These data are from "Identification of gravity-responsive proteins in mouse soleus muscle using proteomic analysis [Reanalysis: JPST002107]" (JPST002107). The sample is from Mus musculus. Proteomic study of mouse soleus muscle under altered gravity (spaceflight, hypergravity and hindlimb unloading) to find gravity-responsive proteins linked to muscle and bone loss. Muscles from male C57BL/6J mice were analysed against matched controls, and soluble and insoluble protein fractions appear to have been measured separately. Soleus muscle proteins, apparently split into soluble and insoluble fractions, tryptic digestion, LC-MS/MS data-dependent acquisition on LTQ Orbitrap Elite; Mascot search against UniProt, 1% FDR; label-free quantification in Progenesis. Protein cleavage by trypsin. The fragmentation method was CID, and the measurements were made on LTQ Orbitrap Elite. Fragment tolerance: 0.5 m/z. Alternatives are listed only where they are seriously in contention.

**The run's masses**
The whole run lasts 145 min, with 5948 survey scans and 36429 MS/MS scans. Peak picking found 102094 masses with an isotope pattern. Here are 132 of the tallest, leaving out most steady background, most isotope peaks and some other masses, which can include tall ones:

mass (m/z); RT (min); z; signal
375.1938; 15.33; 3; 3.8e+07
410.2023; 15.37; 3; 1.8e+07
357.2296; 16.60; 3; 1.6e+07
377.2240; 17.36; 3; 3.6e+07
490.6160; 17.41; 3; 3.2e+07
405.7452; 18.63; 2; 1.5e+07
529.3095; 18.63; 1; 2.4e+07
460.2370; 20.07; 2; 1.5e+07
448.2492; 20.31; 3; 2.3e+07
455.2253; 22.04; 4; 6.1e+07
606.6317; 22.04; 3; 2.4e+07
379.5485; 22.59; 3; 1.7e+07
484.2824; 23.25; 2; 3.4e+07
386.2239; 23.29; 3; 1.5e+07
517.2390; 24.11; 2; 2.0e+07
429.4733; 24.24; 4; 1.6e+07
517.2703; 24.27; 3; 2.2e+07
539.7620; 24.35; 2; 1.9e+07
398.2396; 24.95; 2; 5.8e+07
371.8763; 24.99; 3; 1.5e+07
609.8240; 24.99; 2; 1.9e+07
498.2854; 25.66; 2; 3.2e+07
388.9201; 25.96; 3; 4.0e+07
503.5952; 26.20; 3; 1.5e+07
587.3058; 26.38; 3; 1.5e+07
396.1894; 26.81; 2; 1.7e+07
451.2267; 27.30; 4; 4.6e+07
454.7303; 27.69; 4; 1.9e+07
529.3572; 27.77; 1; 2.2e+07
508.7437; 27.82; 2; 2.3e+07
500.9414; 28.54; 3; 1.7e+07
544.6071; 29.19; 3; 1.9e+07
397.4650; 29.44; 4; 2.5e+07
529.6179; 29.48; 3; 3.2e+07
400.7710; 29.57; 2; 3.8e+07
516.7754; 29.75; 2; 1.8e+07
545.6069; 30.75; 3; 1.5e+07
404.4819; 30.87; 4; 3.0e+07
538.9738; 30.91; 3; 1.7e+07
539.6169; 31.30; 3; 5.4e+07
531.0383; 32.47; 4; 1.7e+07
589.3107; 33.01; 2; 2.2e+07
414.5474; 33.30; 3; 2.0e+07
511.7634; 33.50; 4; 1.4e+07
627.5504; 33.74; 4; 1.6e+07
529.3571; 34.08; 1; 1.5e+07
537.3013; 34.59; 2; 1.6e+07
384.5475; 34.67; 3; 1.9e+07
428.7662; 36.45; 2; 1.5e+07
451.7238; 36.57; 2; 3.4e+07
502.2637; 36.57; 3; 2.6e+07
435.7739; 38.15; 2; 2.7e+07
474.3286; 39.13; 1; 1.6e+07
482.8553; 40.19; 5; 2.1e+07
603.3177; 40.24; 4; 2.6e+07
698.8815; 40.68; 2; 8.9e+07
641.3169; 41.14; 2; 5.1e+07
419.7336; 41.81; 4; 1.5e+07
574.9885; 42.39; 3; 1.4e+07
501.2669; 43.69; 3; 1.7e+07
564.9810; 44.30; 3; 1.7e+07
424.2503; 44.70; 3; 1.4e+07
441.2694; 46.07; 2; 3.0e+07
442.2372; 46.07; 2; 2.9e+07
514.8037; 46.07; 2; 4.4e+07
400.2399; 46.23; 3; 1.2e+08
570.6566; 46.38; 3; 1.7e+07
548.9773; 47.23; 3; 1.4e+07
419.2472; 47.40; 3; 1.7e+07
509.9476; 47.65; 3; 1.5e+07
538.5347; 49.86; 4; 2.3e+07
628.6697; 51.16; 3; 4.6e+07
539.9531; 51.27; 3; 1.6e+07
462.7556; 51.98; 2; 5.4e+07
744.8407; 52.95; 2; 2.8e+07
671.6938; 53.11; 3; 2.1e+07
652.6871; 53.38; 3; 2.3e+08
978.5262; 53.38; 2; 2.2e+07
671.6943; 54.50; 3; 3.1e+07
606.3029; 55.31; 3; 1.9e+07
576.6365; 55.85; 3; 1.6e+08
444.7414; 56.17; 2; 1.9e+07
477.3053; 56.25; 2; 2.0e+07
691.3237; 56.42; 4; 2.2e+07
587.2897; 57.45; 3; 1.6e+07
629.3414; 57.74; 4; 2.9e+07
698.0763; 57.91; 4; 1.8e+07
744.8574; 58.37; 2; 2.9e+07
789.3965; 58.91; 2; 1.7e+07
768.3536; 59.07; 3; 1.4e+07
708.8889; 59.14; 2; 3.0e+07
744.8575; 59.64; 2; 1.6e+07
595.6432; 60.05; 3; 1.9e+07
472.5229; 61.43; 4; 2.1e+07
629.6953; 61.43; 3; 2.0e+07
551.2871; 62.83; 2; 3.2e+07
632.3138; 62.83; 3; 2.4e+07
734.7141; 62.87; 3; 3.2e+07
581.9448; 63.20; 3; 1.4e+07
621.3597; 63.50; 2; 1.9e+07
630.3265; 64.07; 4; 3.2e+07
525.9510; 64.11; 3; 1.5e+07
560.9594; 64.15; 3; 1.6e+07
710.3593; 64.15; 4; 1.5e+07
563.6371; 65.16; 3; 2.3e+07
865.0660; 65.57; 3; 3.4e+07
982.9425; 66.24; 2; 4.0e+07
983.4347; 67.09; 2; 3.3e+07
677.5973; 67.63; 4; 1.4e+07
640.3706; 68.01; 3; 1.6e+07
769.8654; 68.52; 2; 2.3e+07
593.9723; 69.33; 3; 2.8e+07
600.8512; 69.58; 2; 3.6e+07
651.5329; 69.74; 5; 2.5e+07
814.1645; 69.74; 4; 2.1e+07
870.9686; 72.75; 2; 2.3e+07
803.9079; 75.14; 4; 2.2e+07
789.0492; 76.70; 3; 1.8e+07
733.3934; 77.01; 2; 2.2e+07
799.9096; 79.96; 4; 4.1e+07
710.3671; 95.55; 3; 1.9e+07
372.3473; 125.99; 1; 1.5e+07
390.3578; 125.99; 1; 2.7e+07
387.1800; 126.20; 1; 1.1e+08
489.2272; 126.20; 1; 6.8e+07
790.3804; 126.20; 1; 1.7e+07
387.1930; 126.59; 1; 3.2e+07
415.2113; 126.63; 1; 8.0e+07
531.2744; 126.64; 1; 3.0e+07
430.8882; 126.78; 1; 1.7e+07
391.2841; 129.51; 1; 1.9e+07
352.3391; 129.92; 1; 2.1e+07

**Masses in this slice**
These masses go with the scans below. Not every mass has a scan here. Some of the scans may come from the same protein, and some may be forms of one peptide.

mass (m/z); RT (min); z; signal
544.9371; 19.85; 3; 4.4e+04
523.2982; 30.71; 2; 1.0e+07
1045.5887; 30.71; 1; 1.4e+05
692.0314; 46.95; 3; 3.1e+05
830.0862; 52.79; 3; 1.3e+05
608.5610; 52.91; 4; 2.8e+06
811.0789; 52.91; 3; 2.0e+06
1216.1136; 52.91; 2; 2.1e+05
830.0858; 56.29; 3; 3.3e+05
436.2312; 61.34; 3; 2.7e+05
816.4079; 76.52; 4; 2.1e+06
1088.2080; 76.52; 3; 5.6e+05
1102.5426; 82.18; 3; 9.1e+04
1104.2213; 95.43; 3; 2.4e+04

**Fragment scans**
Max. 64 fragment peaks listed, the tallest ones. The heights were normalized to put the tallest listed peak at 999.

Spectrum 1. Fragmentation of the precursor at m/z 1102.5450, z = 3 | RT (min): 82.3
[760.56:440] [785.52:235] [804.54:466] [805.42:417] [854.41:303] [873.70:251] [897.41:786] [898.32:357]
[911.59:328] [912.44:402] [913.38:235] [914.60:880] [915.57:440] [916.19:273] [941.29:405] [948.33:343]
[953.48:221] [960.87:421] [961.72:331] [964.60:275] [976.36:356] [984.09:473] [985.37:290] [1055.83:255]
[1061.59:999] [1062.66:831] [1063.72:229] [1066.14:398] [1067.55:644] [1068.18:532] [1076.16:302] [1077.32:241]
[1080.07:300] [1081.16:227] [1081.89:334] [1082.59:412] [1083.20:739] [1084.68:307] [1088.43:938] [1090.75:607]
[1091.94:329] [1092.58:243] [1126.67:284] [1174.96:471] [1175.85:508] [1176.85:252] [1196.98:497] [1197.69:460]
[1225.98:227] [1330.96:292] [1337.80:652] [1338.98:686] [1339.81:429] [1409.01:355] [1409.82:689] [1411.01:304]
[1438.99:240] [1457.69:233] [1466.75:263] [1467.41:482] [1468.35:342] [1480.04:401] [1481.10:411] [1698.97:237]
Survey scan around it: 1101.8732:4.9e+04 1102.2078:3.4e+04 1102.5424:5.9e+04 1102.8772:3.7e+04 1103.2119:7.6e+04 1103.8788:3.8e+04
Potential peptides: {"(+43.01)-QREEQAEPDGTEVADKAAYLTSLNSADLLK": "fair"}
Source protein: Myosin-4 (Myh4, Q5SX39), if the peptide is right
Matched peaks: {"y7": 760.56, "b6": 785.52, "y15²⁺": 804.54, "y8": 873.70, "y9": 960.87, "y9 M+1": 961.72, "b18²⁺": 985.37, "y10": 1061.59, "y10 M+1": 1062.66, "y21²⁺": 1090.75, "b9": 1126.67, "y11": 1174.96, "y23²⁺": 1196.98, "b24²⁺": 1330.96, "y12": 1337.80, "y12 M+1": 1338.98, "y13": 1409.01, "b26²⁺": 1409.82, "b27²⁺": 1467.41, "y14": 1480.04, "b15": 1698.97}

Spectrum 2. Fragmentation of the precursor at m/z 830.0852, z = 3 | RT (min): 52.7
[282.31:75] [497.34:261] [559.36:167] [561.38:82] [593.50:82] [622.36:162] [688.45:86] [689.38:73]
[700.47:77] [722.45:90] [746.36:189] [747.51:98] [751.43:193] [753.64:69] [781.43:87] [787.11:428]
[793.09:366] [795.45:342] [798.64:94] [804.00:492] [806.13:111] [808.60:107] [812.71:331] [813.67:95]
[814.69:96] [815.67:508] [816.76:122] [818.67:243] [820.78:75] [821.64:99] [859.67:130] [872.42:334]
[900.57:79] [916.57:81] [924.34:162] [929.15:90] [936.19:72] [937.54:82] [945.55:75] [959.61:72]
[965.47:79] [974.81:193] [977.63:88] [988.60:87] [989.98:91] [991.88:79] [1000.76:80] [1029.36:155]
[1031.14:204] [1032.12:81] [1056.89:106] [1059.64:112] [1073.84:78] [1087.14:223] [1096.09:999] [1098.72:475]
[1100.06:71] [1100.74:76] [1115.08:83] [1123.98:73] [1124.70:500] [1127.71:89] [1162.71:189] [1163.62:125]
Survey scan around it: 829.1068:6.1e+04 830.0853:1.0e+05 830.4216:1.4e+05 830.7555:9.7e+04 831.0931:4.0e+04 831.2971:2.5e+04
Potential peptides: {"(+57.02)-IKELTERAEDEEEINAELTAK": "tentative", "IK(+57.02)ELTERAEDEEEINAELTAK": "speculative", "IKE(+57.02)LTERAEDEEEINAELTAK": "speculative"}
Same sequence; the site is what is uncertain.
Source protein: Myosin-4 (Myh4, Q5SX39), if the peptide is right
Matched peaks, taking the likeliest candidate: {"b2-NH3": 282.31, "y10²⁺": 559.36, "y5": 561.38, "y7": 746.36, "y7 M+1": 747.51, "y14²⁺": 781.43, "b13²⁺": 815.67, "y15²⁺ or y8": 859.67, "b14²⁺": 872.42, "y16²⁺": 924.34, "b15²⁺": 929.15, "y17-H2O²⁺": 965.47, "y17²⁺": 974.81, "y9": 988.60, "b17²⁺": 1029.36, "y18²⁺": 1031.14, "b20-H2O²⁺": 1162.71}

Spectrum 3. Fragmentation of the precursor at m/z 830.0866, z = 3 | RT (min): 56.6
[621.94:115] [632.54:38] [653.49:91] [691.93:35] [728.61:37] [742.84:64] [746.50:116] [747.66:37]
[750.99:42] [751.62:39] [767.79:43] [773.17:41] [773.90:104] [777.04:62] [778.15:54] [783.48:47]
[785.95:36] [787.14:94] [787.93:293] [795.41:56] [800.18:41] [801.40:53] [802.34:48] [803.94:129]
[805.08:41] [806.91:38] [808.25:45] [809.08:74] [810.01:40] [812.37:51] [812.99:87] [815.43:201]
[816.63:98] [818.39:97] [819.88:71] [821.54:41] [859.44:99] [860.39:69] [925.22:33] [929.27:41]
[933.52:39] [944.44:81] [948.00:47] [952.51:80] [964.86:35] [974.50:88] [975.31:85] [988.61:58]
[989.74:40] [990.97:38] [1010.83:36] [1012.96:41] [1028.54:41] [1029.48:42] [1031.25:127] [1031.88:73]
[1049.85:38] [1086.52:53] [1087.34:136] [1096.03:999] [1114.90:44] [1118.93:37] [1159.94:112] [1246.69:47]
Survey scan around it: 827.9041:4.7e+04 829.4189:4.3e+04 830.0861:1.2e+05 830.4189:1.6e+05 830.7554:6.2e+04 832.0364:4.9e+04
Potential peptides: {"(+57.02)-IKELTERAEDEEEINAELTAK": "tentative", "IK(+57.02)ELTERAEDEEEINAELTAK": "speculative"}
Same sequence; the site is what is uncertain.
Source protein: Myosin-4 (Myh4, Q5SX39), if the peptide is right
Matched peaks, taking the likeliest candidate: {"b10²⁺": 621.94, "y7": 746.50, "y7 M+1": 747.66, "b13²⁺": 815.43, "y8 or y15²⁺": 859.44, "y17²⁺": 974.50, "y9": 988.61, "y9 M+1": 989.74, "y18²⁺": 1031.25, "y20²⁺": 1159.94, "y11": 1246.69}

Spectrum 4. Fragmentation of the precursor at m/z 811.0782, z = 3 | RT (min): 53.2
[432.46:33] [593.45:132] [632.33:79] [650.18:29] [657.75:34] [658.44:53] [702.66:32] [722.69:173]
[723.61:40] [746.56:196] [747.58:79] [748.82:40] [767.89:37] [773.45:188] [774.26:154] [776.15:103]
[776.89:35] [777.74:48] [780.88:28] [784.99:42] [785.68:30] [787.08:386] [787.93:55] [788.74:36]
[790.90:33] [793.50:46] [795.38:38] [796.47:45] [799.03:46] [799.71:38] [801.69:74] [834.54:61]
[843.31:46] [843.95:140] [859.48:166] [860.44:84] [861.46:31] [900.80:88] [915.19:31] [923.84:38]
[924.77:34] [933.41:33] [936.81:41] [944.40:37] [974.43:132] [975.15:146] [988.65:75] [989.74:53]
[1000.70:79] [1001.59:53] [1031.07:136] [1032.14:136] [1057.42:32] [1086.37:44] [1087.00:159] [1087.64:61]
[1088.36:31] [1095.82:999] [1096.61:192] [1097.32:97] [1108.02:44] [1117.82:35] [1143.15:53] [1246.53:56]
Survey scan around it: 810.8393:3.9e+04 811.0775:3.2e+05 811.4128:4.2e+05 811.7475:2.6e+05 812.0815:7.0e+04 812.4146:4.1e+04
Potential peptides: {"IKELTERAEDEEEINAELTAK": "firm"}
Source protein: Myosin-4 (Myh4, Q5SX39)
Matched peaks: {"y4": 432.46, "b10²⁺": 593.45, "y6": 632.33, "b12²⁺": 722.69, "y7": 746.56, "y7 M+1": 747.58, "b13²⁺": 787.08, "y8 or y15²⁺": 859.48, "b15²⁺": 900.80, "y17²⁺": 974.43, "y9": 988.65, "y9 M+1": 989.74, "b17²⁺": 1000.70, "y18²⁺": 1031.07, "y19²⁺": 1095.82, "b20²⁺": 1143.15, "y11": 1246.53}

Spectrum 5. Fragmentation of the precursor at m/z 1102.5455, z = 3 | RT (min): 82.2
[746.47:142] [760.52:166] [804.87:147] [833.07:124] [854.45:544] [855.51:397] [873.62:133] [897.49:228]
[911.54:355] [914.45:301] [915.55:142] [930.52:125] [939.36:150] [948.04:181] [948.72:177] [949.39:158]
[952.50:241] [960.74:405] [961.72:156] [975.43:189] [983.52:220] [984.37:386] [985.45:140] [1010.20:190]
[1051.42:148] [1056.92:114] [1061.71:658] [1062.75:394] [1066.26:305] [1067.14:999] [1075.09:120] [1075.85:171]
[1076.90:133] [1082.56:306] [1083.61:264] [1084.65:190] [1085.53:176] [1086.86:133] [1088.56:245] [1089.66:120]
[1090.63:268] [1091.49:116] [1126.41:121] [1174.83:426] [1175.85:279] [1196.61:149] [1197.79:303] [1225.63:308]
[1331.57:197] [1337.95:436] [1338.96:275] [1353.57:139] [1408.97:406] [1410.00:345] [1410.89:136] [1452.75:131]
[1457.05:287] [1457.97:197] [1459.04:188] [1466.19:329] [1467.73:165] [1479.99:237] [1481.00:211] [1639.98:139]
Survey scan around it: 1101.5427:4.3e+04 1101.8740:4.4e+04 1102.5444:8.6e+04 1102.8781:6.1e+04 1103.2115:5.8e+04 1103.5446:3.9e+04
Potential peptides: {"(+43.01)-QREEQAEPDGTEVADKAAYLTSLNSADLLK": "speculative"}
Source protein: Myosin-4 (Myh4, Q5SX39), if the peptide is right
Matched peaks: {"y7": 760.52, "y15²⁺": 804.87, "y8": 873.62, "b7-NH3 or y17²⁺": 897.49, "y9": 960.74, "y9 M+1": 961.72, "y10": 1061.71, "y10 M+1": 1062.75, "y21²⁺": 1090.63, "y11": 1174.83, "y11 M+1": 1175.85, "y12": 1337.95, "y12 M+1": 1338.96, "y13": 1408.97, "y14": 1479.99, "y14 M+1": 1481.00}

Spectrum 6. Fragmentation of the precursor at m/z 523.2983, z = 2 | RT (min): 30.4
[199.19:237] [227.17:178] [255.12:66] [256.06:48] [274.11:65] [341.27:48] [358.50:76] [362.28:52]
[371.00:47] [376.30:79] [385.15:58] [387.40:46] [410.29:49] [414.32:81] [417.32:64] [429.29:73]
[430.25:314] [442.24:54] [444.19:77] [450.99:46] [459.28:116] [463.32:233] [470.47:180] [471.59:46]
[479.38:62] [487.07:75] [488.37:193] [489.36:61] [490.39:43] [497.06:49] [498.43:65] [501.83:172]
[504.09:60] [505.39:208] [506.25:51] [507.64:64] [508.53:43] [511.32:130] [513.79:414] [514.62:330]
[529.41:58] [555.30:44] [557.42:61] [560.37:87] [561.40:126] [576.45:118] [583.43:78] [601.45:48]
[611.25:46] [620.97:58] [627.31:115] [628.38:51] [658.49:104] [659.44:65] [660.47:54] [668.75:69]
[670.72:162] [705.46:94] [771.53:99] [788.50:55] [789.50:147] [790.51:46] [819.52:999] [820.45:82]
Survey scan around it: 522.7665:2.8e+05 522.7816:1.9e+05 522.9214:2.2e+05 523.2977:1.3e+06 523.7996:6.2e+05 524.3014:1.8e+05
Potential peptides: {"LINELSTQK": "firm"}
Source protein: Myosin-4 (Myh4, Q5SX39)
Matched peaks: {"a2": 199.19, "b2": 227.17, "b3": 341.27, "y3": 376.30, "y4": 463.32, "b4": 470.47, "b4 M+1": 471.59, "precursor-H2O²⁺": 513.79, "y5": 576.45, "b5": 583.43, "y6": 705.46, "b7": 771.53, "y7": 819.52, "y7 M+1": 820.45}

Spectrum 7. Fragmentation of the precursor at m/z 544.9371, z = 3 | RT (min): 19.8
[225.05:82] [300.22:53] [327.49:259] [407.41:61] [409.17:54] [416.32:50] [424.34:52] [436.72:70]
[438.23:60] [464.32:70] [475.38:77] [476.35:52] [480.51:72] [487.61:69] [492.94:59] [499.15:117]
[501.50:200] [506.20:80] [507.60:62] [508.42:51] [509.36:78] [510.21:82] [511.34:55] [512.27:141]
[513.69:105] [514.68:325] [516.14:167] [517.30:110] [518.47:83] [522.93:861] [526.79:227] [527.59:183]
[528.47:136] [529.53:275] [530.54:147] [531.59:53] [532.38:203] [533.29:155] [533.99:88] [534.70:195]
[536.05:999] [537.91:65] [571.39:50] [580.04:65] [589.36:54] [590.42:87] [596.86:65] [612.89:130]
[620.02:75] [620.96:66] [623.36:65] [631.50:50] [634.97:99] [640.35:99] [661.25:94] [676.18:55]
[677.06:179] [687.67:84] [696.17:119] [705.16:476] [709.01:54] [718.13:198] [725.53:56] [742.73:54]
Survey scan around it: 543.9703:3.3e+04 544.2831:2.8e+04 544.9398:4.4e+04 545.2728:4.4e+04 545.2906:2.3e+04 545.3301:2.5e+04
Potential peptides: {"SHYK(+57.02)VGENADSQIK": "speculative", "SHYKVGE(+57.02)NADSQIK": "speculative", "SHYKVGENAD(+57.02)SQIK": "speculative"}
Same sequence; the site is what is uncertain.
Source protein: Histone H1.0 (H1-0, P10922), if the peptide is right
Matched peaks, taking the likeliest candidate: {"b2": 225.05, "y4": 475.38, "y13³⁺": 516.14, "y5": 590.42, "y6": 661.25, "b12²⁺": 687.67, "y12²⁺": 705.16}

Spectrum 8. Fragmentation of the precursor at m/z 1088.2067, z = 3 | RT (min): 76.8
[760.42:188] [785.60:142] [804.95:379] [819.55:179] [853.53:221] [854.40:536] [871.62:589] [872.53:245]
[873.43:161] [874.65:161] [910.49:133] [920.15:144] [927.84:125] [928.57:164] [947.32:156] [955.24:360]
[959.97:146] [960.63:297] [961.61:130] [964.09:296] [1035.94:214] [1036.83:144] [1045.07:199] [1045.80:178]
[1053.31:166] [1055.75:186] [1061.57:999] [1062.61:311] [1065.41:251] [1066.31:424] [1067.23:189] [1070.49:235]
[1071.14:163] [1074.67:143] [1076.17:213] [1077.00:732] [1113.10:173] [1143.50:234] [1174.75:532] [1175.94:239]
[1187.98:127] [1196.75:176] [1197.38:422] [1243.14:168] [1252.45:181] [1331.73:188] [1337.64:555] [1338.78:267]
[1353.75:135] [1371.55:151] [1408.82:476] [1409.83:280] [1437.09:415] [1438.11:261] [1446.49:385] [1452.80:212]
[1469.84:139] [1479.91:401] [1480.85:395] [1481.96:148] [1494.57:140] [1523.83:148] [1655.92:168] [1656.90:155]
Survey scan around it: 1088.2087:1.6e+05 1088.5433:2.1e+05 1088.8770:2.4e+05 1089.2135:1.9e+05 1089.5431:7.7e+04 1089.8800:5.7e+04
Potential peptides: {"QREEQAEPDGTEVADKAAYLTSLNSADLLK": "good"}
Source protein: Myosin-4 (Myh4, Q5SX39)
Matched peaks: {"y7": 760.42, "y15²⁺": 804.95, "b15-H2O²⁺": 819.55, "b7-NH3": 854.40, "y18²⁺": 947.32, "y9": 960.63, "y9 M+1": 961.61, "b19²⁺": 1045.07, "y20-H2O²⁺": 1053.31, "y10": 1061.57, "y10 M+1": 1062.61, "y11": 1174.75, "y11 M+1": 1175.94, "y23²⁺": 1196.75, "b23-H2O²⁺": 1243.14, "b23²⁺ or y24-H2O²⁺": 1252.45, "y12": 1337.64, "y12 M+1": 1338.78, "y13": 1408.82, "y13 M+1": 1409.83, "b13": 1469.84, "y14": 1479.91, "y14 M+1": 1480.85, "b15": 1655.92, "b15 M+1": 1656.90}

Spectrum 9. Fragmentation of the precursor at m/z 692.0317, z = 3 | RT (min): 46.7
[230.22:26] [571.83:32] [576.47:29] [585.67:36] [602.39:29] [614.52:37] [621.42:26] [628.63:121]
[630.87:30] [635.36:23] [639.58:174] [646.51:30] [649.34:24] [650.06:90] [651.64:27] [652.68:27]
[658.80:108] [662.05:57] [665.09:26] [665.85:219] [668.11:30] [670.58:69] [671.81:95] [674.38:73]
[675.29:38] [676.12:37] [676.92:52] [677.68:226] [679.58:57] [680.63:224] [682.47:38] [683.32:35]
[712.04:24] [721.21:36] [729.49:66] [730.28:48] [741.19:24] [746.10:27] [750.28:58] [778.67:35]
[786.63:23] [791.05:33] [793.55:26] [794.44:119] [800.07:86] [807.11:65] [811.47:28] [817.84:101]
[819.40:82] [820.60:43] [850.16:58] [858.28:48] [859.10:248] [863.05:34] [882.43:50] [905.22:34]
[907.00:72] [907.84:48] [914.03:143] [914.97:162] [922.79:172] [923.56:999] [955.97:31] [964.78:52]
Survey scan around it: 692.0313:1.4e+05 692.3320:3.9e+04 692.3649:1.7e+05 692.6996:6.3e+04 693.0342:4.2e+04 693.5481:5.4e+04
Potential peptides: {"TKEEEQQRLINELSTQK": "firm"}
Source protein: Myosin-4 (Myh4, Q5SX39)
Matched peaks: {"b2": 230.22, "b9²⁺": 571.83, "y5": 576.47, "b10²⁺": 628.63, "y16³⁺": 658.80, "y11²⁺": 665.85, "y12²⁺": 729.49, "y7": 819.40, "y15-H2O²⁺": 914.03, "y15²⁺": 922.79}

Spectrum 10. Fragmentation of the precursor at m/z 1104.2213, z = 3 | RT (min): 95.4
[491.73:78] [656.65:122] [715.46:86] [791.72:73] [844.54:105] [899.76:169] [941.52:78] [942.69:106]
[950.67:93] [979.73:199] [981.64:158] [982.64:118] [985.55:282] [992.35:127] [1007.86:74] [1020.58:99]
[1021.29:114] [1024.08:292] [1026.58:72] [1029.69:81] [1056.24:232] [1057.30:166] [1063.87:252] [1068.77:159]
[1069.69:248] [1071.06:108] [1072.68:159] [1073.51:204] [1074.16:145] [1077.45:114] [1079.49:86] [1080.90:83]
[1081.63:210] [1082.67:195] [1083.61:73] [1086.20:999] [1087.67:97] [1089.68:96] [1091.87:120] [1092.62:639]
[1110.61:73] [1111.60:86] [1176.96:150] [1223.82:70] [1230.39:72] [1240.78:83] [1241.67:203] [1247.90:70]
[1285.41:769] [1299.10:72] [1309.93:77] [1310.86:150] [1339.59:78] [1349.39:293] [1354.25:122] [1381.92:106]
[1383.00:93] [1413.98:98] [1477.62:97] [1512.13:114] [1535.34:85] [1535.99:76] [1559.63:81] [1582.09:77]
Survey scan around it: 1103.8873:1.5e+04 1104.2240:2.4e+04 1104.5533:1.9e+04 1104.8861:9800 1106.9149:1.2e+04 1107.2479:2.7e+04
Potential peptides: {"QIDQEKSELQ(+0.98)ASLEEAEASLEHEEGKILR": "good"}
Source protein: Myosin-4 (Myh4, Q5SX39)
Matched peaks: {"y6": 715.46, "y7": 844.54, "b8-NH3": 941.52, "y8": 981.64, "y8 M+1": 982.64, "y18²⁺": 1020.58, "y27³⁺": 1024.08, "y19²⁺": 1056.24, "y9": 1110.61, "y21²⁺": 1176.96, "y10": 1223.82, "y22²⁺": 1241.67, "y23²⁺": 1285.41, "y11": 1310.86, "y24²⁺": 1349.39, "b24-H2O²⁺": 1354.25, "y12": 1381.92, "y12 M+1": 1383.00, "y25²⁺": 1413.98, "y26²⁺": 1477.62, "b27²⁺": 1512.13, "y27²⁺": 1535.34}

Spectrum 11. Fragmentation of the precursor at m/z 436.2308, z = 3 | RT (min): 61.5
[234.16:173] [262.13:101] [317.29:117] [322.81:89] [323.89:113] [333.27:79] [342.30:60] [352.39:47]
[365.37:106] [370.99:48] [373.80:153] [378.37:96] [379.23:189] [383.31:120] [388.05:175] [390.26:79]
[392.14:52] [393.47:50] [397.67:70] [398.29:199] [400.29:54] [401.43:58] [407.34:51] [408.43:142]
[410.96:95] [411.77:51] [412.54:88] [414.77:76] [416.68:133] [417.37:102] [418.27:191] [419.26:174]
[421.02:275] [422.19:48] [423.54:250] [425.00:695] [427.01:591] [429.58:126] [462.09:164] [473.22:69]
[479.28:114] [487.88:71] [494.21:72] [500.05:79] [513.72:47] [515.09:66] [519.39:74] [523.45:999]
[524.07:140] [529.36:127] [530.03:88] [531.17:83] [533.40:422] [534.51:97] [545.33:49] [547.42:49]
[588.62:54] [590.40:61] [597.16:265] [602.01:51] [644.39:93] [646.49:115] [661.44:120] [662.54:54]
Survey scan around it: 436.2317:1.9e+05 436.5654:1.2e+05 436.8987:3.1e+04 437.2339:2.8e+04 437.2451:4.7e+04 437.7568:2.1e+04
Potential peptides: {"NFDK(+57.02)VLAEWK": "tentative", "NFD(+57.02)KVLAEWK": "speculative"}
Same sequence; the site is what is uncertain.
Source protein: Myosin-4 (Myh4, Q5SX39) (or a close relative), if the peptide is right
Matched peaks, taking the likeliest candidate: {"a2": 234.16, "b2": 262.13, "y5²⁺": 323.89, "y2": 333.27, "b6²⁺": 388.05, "b7²⁺": 423.54, "b8²⁺": 487.88, "y8²⁺": 523.45, "y4": 533.40, "y4 M+1": 534.51, "b4-NH3": 545.33, "y9²⁺": 597.16, "y5": 646.49, "b5": 661.44, "b5 M+1": 662.54}

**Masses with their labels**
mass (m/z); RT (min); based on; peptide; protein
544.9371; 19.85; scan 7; SHYK(+57.02)VGENADSQIK (only a guess); H1-0, if the peptide is right
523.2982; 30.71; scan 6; LINELSTQK; Myh4
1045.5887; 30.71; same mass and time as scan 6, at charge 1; LINELSTQK; Myh4
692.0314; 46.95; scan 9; TKEEEQQRLINELSTQK; Myh4
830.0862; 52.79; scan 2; (+57.02)-IKELTERAEDEEEINAELTAK (only a guess); Myh4, if the peptide is right
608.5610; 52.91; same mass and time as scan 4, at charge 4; IKELTERAEDEEEINAELTAK; Myh4
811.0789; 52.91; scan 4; IKELTERAEDEEEINAELTAK; Myh4
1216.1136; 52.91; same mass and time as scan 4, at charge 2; IKELTERAEDEEEINAELTAK; Myh4
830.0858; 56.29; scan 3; (+57.02)-IKELTERAEDEEEINAELTAK (uncertain); Myh4, if the peptide is right
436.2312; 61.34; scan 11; NFDK(+57.02)VLAEWK (only a guess); Myh4 (or a close relative), if the peptide is right
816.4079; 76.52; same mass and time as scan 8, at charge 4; QREEQAEPDGTEVADKAAYLTSLNSADLLK; Myh4
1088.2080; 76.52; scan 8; QREEQAEPDGTEVADKAAYLTSLNSADLLK; Myh4
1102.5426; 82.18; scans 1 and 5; (+43.01)-QREEQAEPDGTEVADKAAYLTSLNSADLLK (uncertain); Myh4, if the peptide is right
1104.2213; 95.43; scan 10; QIDQEKSELQ(+0.98)ASLEEAEASLEHEEGKILR; Myh4

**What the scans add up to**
- Scans 4, 6, 8, 9 and 10: 5 peptides of Myosin-4 (Myh4, Q5SX39). These scans cover residues 371-400, 923-943, 1265-1281 and 1536-1564 of its 1939 residues. Scans 1, 2, 3, 5 and 11 may belong here too.